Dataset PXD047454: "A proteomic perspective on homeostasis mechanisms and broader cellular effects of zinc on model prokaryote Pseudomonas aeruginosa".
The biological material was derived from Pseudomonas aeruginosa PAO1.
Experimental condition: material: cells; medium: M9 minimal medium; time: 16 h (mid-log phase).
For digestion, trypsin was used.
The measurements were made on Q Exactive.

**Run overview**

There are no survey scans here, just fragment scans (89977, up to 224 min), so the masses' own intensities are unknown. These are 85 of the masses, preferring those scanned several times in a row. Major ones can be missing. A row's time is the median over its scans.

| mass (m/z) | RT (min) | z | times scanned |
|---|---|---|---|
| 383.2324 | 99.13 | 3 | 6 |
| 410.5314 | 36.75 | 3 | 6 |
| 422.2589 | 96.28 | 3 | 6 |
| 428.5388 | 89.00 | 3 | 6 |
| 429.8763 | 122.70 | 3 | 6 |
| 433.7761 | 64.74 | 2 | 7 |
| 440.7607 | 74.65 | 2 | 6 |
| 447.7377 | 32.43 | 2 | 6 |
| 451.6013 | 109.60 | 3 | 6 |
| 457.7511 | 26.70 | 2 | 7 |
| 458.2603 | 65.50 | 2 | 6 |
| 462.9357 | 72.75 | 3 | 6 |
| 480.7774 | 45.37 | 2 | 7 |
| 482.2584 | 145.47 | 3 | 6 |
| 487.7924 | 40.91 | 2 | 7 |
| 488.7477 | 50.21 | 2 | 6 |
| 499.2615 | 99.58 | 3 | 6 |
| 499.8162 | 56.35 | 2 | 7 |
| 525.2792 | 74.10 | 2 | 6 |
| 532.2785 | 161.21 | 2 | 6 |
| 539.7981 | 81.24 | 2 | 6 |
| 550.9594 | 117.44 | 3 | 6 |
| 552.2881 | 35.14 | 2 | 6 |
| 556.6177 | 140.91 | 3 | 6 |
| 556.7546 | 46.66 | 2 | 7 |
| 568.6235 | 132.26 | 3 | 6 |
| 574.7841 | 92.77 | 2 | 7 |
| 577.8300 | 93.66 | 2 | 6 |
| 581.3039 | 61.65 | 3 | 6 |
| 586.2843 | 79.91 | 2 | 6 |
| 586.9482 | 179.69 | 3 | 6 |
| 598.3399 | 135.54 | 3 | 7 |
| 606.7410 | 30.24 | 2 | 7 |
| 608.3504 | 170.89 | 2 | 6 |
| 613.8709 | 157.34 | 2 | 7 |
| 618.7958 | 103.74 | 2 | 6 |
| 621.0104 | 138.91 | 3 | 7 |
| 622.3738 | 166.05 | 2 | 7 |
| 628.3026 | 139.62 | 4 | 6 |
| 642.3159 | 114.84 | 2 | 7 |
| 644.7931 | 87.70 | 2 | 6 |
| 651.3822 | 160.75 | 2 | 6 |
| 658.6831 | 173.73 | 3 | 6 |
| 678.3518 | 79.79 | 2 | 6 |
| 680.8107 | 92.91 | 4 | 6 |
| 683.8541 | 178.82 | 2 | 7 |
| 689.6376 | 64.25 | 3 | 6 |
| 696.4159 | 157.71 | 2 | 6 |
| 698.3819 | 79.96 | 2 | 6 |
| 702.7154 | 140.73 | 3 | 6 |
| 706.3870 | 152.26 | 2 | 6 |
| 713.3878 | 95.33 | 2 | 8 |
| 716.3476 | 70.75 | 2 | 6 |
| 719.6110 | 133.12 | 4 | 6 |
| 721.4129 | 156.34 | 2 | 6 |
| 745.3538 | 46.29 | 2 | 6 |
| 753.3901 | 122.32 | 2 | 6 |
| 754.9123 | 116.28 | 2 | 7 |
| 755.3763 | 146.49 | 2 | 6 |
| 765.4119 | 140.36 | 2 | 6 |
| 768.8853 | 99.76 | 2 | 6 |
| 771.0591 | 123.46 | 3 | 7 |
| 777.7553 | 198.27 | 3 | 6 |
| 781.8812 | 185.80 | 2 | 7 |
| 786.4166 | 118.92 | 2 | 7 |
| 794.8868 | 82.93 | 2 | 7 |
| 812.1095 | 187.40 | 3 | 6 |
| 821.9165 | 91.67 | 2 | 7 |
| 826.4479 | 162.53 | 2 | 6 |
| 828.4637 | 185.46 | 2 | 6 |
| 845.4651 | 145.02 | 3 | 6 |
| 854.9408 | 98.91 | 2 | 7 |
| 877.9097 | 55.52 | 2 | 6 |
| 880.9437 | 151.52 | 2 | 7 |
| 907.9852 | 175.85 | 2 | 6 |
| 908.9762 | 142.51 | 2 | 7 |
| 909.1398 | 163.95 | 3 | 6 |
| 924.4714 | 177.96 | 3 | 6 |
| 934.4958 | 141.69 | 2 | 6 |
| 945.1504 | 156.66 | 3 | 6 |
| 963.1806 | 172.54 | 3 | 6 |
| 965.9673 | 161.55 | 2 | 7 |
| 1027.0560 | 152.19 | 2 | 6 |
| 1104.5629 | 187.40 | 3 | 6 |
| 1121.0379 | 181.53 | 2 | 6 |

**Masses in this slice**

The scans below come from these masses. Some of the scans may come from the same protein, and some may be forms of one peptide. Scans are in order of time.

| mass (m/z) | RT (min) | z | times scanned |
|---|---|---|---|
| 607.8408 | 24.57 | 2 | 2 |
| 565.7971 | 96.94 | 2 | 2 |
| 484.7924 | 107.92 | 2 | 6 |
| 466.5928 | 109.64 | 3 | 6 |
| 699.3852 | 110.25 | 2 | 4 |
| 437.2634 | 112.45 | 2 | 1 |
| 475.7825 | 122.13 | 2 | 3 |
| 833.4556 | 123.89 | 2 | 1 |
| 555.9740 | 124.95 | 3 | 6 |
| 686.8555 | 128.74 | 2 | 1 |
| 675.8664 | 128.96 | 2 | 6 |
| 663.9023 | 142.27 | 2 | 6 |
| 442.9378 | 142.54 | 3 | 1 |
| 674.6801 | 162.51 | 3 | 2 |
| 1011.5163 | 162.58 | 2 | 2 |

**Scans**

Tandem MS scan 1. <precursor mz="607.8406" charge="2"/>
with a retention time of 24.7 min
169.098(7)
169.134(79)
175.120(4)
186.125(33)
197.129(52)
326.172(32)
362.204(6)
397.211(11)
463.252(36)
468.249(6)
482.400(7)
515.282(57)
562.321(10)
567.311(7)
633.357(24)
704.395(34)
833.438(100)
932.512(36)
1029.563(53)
Matches: {"GKPVEAAVTGSAK": "99%"}
Annotated peaks: 169.098 [b2-17], 169.134 [internal-PV-28], 186.125 [b2], 197.129 [internal-PV], 326.172 [internal-PVE], 362.204 [y4], 397.211 [internal-PVEA], 463.252 [y5], 468.249 [internal-PVEAA], 515.282 [y11^2], 562.321 [y6], 567.311 [internal-PVEAAV], 633.357 [y7], 704.395 [y8], 833.438 [y9], 932.512 [y10], 1029.563 [y11]

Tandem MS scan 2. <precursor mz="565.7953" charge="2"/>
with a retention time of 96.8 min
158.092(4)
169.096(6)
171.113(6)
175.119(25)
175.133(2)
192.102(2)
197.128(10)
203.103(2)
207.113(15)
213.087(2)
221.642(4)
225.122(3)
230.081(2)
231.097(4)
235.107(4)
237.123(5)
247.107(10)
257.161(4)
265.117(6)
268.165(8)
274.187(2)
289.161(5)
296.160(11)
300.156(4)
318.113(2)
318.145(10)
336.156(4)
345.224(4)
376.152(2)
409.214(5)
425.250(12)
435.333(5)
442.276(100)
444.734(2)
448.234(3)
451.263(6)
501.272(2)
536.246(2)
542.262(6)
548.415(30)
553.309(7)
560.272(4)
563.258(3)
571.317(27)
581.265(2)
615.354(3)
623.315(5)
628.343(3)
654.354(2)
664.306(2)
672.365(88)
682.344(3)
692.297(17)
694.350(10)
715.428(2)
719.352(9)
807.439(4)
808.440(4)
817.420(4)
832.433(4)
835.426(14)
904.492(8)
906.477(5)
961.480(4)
Matches: {"(-17.03)-QIAYTEPAVR": "99%"}
Annotated peaks: 158.092 [y1-17], 169.096 [internal-PA], 175.119 [y1], 197.128 [a2], 203.103 [internal-TE-28], 207.113 [b2-18], 213.087 [internal-TE-18], 225.122 [b2], 231.097 [internal-TE], 235.107 [internal-AY], 237.123 [internal-YT-28], 247.107 [internal-YT-18], 257.161 [y2-17], 265.117 [internal-YT], 268.165 [a3], 274.187 [y2], 296.160 [b3], 318.145 [internal-AYT-18], 336.156 [internal-AYT], 345.224 [y3], 409.214 [y7-18^2], 425.250 [y4-17], 442.276 [y4], 444.734 [y8-18^2], 501.272 [y9-18^2], 542.262 [b5-18], 553.309 [y5-18], 560.272 [b5], 571.317 [y5], 654.354 [y6-18], 672.365 [y6], 817.420 [y7-18], 835.426 [y7]
Another precursor seems to contribute: VAELGVDC(+57.02)LR [z=2] - 171.113 [b2], 300.156 [b3], 448.234 [y3], 563.258 [y4], 719.352 [y6], 832.433 [y7], 961.480 [y8]

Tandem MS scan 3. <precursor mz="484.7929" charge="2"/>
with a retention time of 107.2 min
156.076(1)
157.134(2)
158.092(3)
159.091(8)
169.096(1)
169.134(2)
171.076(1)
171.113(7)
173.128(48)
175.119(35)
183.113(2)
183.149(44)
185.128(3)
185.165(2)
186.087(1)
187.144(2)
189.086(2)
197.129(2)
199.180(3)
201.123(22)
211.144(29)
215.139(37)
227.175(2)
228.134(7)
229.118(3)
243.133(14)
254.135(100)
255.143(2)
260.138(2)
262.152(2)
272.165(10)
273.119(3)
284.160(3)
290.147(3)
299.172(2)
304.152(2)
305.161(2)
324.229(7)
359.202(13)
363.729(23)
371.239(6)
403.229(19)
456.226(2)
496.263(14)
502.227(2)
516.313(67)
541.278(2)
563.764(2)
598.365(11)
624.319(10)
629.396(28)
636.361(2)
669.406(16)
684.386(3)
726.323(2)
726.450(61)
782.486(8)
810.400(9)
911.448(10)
Matches: {"LEPIILDR": "99%"}
Annotated peaks: 158.092 [y1-17], 175.119 [y1], 183.149 [internal-PI-28], 199.180 [internal-II-28], 211.144 [internal-PI], 215.139 [a2], 227.175 [internal-II], 229.118 [internal-LD], 243.133 [b2], 273.119 [y2-17], 290.147 [y2], 324.229 [internal-PII], 363.729 [y6^2], 403.229 [y3], 516.313 [y4], 629.396 [y5], 726.450 [y6]
Another precursor seems to contribute: SLAVGLTWQHPSR [z=3] - 201.123 [b2], 262.152 [y2], 359.202 [y3], 496.263 [y4], 624.319 [y5], 810.400 [y6], 911.448 [y7]

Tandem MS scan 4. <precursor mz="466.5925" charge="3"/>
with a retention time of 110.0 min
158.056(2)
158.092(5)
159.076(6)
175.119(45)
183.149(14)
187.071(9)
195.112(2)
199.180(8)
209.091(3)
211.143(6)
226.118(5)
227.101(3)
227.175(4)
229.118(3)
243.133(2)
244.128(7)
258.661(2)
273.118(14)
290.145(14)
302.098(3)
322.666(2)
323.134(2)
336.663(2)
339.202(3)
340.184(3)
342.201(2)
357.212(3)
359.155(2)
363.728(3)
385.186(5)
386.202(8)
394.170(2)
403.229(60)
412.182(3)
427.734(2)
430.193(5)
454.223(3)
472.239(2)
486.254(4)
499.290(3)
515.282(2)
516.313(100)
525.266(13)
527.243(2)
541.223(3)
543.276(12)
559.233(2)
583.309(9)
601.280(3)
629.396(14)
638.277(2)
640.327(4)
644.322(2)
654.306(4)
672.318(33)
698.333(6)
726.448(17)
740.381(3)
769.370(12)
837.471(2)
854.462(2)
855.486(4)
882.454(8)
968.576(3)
Relative to scan 3, this peptide measures about 429.18 Da heavier. Shared peaks include scan 3's y1, y2, y3, y4, y5, y6 and y6^2. Shifted by that mass: scan 3's b2 to 672.318 (b6 here).
Matches: {"ADDKLEPIILDR": "99%"}
Annotated peaks: 158.092 [y1-17], 159.076 [a2], 175.119 [y1], 183.149 [internal-PI-28], 187.071 [b2], 199.180 [internal-II-28], 209.091 [internal-EP-18], 211.143 [internal-PI], 227.101 [internal-EP], 227.175 [internal-II], 229.118 [internal-LD], 243.133 [internal-LE], 244.128 [internal-DK], 258.661 [y4^2], 273.118 [y2-17], 290.145 [y2], 302.098 [b3], 336.663 [b6^2], 340.184 [internal-LEP], 342.201 [internal-ILD], 357.212 [internal-DKL], 359.155 [internal-DDK], 363.728 [y6^2], 385.186 [b7^2], 386.202 [y3-17], 403.229 [y3], 412.182 [b4-18], 430.193 [b4], 472.239 [internal-DDKL], 486.254 [internal-DKLE], 499.290 [y4-17], 515.282 [a5], 516.313 [y4], 525.266 [b5-18], 543.276 [b5], 629.396 [y5], 644.322 [a6], 654.306 [b6-18], 672.318 [b6], 726.448 [y6], 769.370 [b7], 854.462 [a8], 855.486 [y7], 882.454 [b8], 968.576 [y8]

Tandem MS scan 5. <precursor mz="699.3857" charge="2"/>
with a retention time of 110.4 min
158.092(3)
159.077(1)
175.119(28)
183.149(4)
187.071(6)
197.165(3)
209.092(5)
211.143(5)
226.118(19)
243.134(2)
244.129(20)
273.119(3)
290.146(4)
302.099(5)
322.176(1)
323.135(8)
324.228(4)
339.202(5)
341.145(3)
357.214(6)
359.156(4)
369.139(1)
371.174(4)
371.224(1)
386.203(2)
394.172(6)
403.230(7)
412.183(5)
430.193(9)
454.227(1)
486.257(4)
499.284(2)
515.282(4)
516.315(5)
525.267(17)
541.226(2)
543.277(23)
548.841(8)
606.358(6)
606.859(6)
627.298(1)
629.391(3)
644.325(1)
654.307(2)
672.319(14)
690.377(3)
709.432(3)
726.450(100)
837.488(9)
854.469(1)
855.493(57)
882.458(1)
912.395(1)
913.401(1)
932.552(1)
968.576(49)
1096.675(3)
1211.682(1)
The same neutral mass as scan 4, in a different charge state and at about the same time. Shared peaks include scan 4's b8, y1, y2, y3, y4, y6, y7 and y8.
Matches: {"ADDKLEPIILDR": "99%"}
Annotated peaks: 158.092 [y1-17], 159.077 [a2], 175.119 [y1], 183.149 [internal-PI-28], 187.071 [b2], 211.143 [internal-PI], 243.134 [internal-LE], 244.129 [internal-DK], 273.119 [y2-17], 290.146 [y2], 302.099 [b3], 324.228 [internal-PII], 357.214 [internal-DKL], 359.156 [internal-DDK], 386.203 [y3-17], 403.230 [y3], 412.183 [b4-18], 430.193 [b4], 486.257 [internal-DKLE], 499.284 [y4-17], 515.282 [a5], 516.315 [y4], 525.267 [b5-18], 543.277 [b5], 548.841 [y9^2], 606.358 [y10^2], 606.859 [y10^2 iso1], 644.325 [a6], 654.307 [b6-18], 672.319 [b6], 690.377 [precursor-18^2], 726.450 [y6], 837.488 [y7-18], 855.493 [y7], 882.458 [b8], 968.576 [y8], 1096.675 [y9]

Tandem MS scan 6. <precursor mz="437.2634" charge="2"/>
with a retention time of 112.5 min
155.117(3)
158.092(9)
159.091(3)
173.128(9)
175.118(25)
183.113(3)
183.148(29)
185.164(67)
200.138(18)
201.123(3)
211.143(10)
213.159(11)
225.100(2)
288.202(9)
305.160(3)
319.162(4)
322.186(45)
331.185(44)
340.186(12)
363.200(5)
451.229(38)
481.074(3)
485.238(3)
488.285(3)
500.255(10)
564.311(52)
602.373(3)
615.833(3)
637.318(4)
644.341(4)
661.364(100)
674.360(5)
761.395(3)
Matches: {"VIPLEFR": "99%"}
Annotated peaks: 158.092 [y1-17], 175.118 [y1], 183.148 [internal-IP-28], 185.164 [a2], 211.143 [internal-IP], 213.159 [b2], 305.160 [y2-17], 322.186 [y2], 331.185 [y5^2], 340.186 [internal-PLE], 451.229 [y3], 564.311 [y4], 644.341 [y5-17], 661.364 [y5]

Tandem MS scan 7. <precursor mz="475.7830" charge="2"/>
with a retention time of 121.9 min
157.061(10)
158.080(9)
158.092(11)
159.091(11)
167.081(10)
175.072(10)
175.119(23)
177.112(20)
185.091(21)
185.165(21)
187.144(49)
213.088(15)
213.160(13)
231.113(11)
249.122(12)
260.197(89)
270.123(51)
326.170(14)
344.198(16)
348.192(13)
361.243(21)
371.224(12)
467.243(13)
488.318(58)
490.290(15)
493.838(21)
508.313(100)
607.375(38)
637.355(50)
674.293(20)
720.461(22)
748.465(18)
Matches: {"ETLVFTIK": "99%"}
Annotated peaks: 213.088 [b2-18], 260.197 [y2], 326.170 [b3-18], 348.192 [internal-VFT], 361.243 [y3], 508.313 [y4], 607.375 [y5], 720.461 [y6]

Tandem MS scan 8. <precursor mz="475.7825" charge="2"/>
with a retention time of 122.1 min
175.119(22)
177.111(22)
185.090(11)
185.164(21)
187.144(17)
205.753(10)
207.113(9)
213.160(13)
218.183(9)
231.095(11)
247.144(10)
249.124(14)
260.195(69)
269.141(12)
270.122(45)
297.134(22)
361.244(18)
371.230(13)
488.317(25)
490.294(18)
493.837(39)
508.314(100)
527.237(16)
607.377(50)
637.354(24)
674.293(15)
Same precursor as scan 7 and at about the same time. Recurring here: that scan's y2, y3, y4 and y5.
Matches: {"ETLVFTIK": "99%"}
Annotated peaks: 185.164 [internal-LV-28], 213.160 [internal-LV], 231.095 [b2], 247.144 [internal-VF], 249.124 [internal-FT], 260.195 [y2], 361.244 [y3], 490.294 [y4-18], 508.314 [y4], 607.377 [y5]

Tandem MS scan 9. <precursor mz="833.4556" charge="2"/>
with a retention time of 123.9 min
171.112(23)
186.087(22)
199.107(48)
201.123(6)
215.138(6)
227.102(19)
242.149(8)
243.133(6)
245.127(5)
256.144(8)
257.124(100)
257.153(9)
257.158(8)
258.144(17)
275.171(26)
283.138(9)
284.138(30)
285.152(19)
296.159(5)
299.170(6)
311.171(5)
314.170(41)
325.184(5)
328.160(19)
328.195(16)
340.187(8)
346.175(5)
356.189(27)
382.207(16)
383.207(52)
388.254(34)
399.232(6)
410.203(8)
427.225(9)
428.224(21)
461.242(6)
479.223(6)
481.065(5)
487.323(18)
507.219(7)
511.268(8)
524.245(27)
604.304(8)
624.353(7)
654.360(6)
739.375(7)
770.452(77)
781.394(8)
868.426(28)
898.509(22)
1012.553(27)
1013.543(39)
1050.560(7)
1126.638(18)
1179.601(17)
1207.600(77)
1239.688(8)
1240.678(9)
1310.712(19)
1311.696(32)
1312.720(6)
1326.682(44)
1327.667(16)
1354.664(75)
Matches: {"AGQVANINGAPWVIQK": "99%"}
Annotated peaks: 257.124 [b3], 257.158 [y2-18], 258.144 [y2-17], 275.171 [y2], 285.152 [internal-GQV], 299.170 [internal-QVA], 328.195 [a4], 356.189 [b4], 383.207 [internal-PWV], 388.254 [y3], 399.232 [a5], 410.203 [b5-17], 427.225 [b5], 487.323 [y4], 524.245 [b6-17], 654.360 [b7], 770.452 [y6], 898.509 [y8], 1012.553 [y9], 1179.601 [b12], 1239.688 [y11], 1310.712 [y12]
Another precursor seems to contribute: RAAEPQQSPIEFPTP [z=2] - 314.170 [y3], 428.224 [b4], 781.394 [b7], 868.426 [b8], 1207.600 [b11], 1354.664 [b12]

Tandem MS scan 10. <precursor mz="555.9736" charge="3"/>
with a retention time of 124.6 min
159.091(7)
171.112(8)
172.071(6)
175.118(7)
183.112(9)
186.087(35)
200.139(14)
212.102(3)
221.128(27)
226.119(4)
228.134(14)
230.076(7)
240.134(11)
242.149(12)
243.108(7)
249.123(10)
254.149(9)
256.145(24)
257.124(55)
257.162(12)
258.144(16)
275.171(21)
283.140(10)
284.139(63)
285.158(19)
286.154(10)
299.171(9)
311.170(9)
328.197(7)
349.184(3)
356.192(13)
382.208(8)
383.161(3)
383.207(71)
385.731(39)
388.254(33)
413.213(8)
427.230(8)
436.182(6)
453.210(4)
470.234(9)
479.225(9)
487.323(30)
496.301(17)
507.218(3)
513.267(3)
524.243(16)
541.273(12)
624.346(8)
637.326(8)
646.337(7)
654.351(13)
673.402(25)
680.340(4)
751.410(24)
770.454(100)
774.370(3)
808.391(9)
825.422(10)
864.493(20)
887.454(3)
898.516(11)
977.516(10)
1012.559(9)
The same neutral mass as scan 9, at another charge. Shared peaks include scan 9's b5, b7, y2, y3, y4, y6, y8 and y9.
Matches: {"AGQVANINGAPWVIQK": "99%"}
Annotated peaks: 159.091 [W immonium], 171.112 [internal-VA], 172.071 [internal-NG], 186.087 [internal-GQ], 200.139 [internal-QV-28], 226.119 [internal-GAP], 228.134 [internal-QV], 242.149 [internal-IQ], 243.108 [internal-NGA], 256.145 [internal-PW-28], 257.124 [b3], 257.162 [y2-18], 258.144 [y2-17], 275.171 [y2], 284.139 [internal-PW], 285.158 [internal-GQV], 286.154 [internal-WV], 299.171 [internal-QVA], 328.197 [a4], 356.192 [b4], 383.207 [internal-PWV], 385.731 [y6^2], 388.254 [y3], 413.213 [internal-QVAN], 427.230 [b5], 487.323 [y4], 524.243 [b6-17], 541.273 [b6], 624.346 [internal-PWVIQ], 637.326 [b7-17], 654.351 [b7], 673.402 [y5], 770.454 [y6], 808.391 [b9-17], 825.422 [b9], 898.516 [y8], 1012.559 [y9]

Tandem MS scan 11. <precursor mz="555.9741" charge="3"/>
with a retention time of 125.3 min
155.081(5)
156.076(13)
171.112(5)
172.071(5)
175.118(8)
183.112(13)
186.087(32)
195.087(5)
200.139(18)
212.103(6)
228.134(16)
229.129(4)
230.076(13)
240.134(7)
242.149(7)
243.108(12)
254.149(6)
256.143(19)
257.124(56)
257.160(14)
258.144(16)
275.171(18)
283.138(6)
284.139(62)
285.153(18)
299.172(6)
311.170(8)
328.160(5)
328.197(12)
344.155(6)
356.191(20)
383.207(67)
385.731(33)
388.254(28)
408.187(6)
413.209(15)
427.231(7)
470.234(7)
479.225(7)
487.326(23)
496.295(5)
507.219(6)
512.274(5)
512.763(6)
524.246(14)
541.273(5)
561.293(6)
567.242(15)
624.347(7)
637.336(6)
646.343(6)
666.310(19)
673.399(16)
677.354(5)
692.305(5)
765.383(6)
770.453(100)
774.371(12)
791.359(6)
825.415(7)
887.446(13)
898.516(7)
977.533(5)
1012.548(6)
The same precursor as scan 10. Shared peaks include that scan's y2, y3, y4, y5, y6, y6^2, y8 and y9.
Matches: {"AGQVANINGAPWVIQK": "99%"}
Annotated peaks: 229.129 [a3], 243.108 [internal-NGA], 257.124 [b3], 257.160 [y2-18], 258.144 [y2-17], 275.171 [y2], 285.153 [internal-GQV], 299.172 [internal-QVA], 328.197 [a4], 356.191 [b4], 383.207 [internal-PWV], 385.731 [y6^2], 388.254 [y3], 427.231 [b5], 487.326 [y4], 524.246 [b6-17], 541.273 [b6], 624.347 [internal-PWVIQ], 637.336 [b7-17], 673.399 [y5], 770.453 [y6], 825.415 [b9], 898.516 [y8], 1012.548 [y9]

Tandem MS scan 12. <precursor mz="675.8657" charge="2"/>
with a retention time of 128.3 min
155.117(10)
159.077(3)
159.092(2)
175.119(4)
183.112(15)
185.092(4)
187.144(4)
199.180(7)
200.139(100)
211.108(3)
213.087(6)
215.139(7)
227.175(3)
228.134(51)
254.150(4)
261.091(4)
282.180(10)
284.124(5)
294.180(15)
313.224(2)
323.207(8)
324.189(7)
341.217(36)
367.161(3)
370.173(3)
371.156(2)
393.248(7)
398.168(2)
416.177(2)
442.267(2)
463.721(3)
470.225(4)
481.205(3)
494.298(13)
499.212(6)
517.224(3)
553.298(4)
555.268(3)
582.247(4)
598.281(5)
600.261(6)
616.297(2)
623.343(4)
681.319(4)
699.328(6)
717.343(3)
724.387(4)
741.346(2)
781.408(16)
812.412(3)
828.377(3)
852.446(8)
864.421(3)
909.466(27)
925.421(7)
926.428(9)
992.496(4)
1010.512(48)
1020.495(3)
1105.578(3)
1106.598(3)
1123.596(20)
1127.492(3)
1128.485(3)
Matches: {"NLLTGAGTETVFK": "99%"}
Annotated peaks: 159.077 [internal-TG], 187.144 [internal-LT-28], 200.139 [a2], 211.108 [b2-17], 215.139 [internal-LT], 228.134 [b2], 294.180 [y2], 313.224 [a3], 323.207 [b3-18], 324.189 [b3-17], 341.217 [b3], 393.248 [y3], 442.267 [b4], 494.298 [y4], 553.298 [b6-17], 623.343 [y5], 724.387 [y6], 781.408 [y7], 852.446 [y8], 909.466 [y9], 992.496 [y10-18], 1010.512 [y10], 1105.578 [y11-18], 1123.596 [y11]
Another precursor seems to contribute: LLPDATVAISDPSWENHR [z=3] - 175.119 [y1], 227.175 [b2], 741.346 [y5], 828.377 [y6], 925.421 [y7], 1127.492 [y9]

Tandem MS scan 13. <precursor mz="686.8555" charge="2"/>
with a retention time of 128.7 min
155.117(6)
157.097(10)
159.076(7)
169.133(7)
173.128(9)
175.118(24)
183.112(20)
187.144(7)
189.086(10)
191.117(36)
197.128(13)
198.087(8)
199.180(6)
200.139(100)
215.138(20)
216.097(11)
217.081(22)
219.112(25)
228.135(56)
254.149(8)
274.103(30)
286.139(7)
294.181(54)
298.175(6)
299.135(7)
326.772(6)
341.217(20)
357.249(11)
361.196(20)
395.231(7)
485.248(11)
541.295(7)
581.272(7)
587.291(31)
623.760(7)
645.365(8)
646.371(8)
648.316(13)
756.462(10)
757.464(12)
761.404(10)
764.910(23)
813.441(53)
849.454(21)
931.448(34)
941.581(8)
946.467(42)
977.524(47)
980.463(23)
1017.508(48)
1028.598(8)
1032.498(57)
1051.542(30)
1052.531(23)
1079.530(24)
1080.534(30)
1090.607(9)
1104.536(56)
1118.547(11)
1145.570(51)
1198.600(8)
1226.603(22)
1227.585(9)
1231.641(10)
Relative to scan 12, the neutral mass is about 21.98 Da heavier. The peaks in common include scan 12's b2, b3 and y2. Moved by the same mass: scan 12's y9 to 931.448, y10 to 1032.498, y11 to 1145.570.
Matches: {"NLLTGAGTETVFK with a sodium ion in place of a proton (+21.982 Da); the site is not settled": "90%"}
Annotated peaks: 200.139 [a2], 228.135 [b2], 294.181 [y2], 341.217 [b3], 931.448 [y9], 980.463 [b10], 1032.498 [y10], 1051.542 [a11], 1079.530 [b11], 1080.534 [b11 iso1], 1145.570 [y11], 1198.600 [a12], 1226.603 [b12]

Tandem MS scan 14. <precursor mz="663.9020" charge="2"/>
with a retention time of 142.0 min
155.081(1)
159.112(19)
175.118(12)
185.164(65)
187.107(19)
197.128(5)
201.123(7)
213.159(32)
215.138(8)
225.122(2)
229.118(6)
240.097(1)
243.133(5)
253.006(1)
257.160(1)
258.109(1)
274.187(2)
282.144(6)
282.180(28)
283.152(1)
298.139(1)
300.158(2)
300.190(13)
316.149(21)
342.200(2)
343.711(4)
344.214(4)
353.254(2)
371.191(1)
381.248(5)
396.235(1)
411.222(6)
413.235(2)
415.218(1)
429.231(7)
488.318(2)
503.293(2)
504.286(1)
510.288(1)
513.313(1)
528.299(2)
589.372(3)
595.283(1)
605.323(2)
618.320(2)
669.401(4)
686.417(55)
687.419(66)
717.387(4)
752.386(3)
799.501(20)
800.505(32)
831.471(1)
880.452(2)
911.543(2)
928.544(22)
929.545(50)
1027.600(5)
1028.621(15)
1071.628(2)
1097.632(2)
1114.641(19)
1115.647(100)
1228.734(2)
Matches: {"VISVELPTTIVR": "99%"}
Annotated peaks: 159.112 [internal-SV-28], 175.118 [y1], 185.164 [a2], 187.107 [internal-SV], 197.128 [internal-TI-18], 201.123 [internal-IS], 213.159 [b2], 215.138 [internal-TI], 225.122 [internal-EL-18], 229.118 [internal-VE], 243.133 [internal-EL], 257.160 [y2-17], 274.187 [y2], 282.180 [b3-18], 298.139 [internal-SVE-18], 300.190 [b3], 316.149 [internal-SVE], 342.200 [internal-VEL], 343.711 [y6^2], 381.248 [b4-18], 413.235 [internal-LPTT], 429.231 [internal-ISVE], 488.318 [y4], 510.288 [b5-18], 528.299 [b5], 686.417 [y6], 799.501 [y7], 928.544 [y8], 1027.600 [y9], 1114.641 [y10]

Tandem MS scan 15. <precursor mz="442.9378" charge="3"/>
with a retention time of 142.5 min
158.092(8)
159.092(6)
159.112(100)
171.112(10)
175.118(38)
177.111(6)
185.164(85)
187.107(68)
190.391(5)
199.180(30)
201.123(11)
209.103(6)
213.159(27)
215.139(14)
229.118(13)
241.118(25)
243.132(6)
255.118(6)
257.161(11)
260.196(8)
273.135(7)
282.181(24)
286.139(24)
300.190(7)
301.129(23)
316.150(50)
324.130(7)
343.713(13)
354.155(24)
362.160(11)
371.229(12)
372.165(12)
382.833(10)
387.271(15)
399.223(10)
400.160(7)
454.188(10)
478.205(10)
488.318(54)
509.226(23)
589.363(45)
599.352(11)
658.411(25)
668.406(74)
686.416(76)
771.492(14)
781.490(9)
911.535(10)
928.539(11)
The same neutral mass as scan 14, at another charge. Shared peaks include scan 14's b2, b3, y1, y4, y6, y6^2 and y8.
Matches: {"VISVELPTTIVR": "99%"}
Annotated peaks: 158.092 [y1-17], 159.112 [internal-SV-28], 175.118 [y1], 185.164 [a2], 187.107 [internal-SV], 201.123 [internal-IS], 213.159 [b2], 215.139 [internal-TI], 229.118 [internal-VE], 243.132 [internal-EL], 257.161 [y2-17], 282.181 [b3-18], 300.190 [b3], 316.150 [internal-SVE], 343.713 [y6^2], 387.271 [y3], 488.318 [y4], 589.363 [y5], 668.406 [y6-18], 686.416 [y6], 781.490 [y7-18], 928.539 [y8]

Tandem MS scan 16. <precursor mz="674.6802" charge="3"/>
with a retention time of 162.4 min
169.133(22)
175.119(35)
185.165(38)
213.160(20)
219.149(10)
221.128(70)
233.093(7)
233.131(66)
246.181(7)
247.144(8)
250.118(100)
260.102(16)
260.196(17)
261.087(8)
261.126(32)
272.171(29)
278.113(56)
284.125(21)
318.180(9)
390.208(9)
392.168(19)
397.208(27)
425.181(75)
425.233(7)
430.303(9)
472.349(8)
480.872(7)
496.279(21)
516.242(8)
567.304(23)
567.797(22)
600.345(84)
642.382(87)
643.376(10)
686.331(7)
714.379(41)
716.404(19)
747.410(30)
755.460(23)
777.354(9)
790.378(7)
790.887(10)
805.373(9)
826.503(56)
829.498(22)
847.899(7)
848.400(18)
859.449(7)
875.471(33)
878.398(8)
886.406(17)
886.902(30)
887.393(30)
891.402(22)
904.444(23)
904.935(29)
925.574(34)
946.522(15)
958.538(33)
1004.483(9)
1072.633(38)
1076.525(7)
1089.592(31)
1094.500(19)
Matches: {"VSEEGAIYNLAQFPISQR": "90%"}
Annotated peaks: 175.119 [y1], 390.208 [y3], 600.345 [y5], 686.331 [b7], 747.410 [y6], 875.471 [y7], 1076.525 [b10]

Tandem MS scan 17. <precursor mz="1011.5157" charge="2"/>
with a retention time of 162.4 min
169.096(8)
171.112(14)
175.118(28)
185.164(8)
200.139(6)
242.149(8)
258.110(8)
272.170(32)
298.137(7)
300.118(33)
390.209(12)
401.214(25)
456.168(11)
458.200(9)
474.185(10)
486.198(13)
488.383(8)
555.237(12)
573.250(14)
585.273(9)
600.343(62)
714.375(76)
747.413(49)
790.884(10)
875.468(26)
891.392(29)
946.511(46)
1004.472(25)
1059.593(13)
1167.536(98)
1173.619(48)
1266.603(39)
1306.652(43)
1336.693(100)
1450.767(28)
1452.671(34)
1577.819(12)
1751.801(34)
The same neutral mass as scan 16, in a different charge state and at about the same time. Shared peaks include that scan's y1, y3, y5, y6 and y7.
Matches: {"VSEEGAIYNLAQFPISQR": "99%"}
Annotated peaks: 169.096 [b2-18], 175.118 [y1], 242.149 [internal-GAI], 258.110 [internal-EGA], 298.137 [b3-18], 390.209 [y3], 555.237 [b6-18], 573.250 [b6], 600.343 [y5], 747.413 [y6], 875.468 [y7], 946.511 [y8], 1059.593 [y9], 1173.619 [y10], 1336.693 [y11]
Another precursor seems to contribute: VATPSDWVYLNNFDEPR [z=2] - 171.112 [b2], 272.170 [y2], 401.214 [y3], 891.392 [y7], 1004.472 [y8], 1167.536 [y9], 1266.603 [y10], 1751.801 [y14]

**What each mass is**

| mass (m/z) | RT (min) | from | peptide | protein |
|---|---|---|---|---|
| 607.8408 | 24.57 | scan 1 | GKPVEAAVTGSAK | DUF4426 domain-containing protein (Q9I6A7) |
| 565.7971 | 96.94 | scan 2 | (-17.03)-QIAYTEPAVR | efp |
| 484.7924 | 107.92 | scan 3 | LEPIILDR | efp |
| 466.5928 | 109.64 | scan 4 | ADDKLEPIILDR | efp |
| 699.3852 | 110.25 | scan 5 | ADDKLEPIILDR | efp |
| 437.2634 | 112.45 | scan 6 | VIPLEFR | DUF4426 domain-containing protein (Q9I6A7) |
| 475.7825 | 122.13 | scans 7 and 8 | ETLVFTIK | DUF4426 domain-containing protein (Q9I6A7) |
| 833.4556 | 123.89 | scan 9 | AGQVANINGAPWVIQK | efp |
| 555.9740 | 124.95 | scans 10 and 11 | AGQVANINGAPWVIQK | efp |
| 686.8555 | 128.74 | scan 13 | NLLTGAGTETVFK and a sodium ion in place of a proton (+21.982 Da), position not fixed by the fragments | efp |
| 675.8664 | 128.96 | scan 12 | NLLTGAGTETVFK | efp |
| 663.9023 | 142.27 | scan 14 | VISVELPTTIVR | efp |
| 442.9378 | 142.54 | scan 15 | VISVELPTTIVR | efp |
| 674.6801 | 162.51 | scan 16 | VSEEGAIYNLAQFPISQR | DUF4426 domain-containing protein (Q9I6A7) |
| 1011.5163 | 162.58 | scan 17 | VSEEGAIYNLAQFPISQR | DUF4426 domain-containing protein (Q9I6A7) |

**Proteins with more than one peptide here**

- Scans 1, 6, 7, 8, 16 and 17: 4 peptides of DUF4426 domain-containing protein (PA0388, Q9I6A7). These scans cover residues 67-79, 85-91 and 93-118 of its 139 residues.
- Scans 2, 3, 4, 5, 9, 10, 11, 12, 13, 14 and 15: 6 peptides of Elongation factor P (efp, Q9HZZ2). These scans cover residues 9-24, 43-67 and 121-142 of its 188 residues.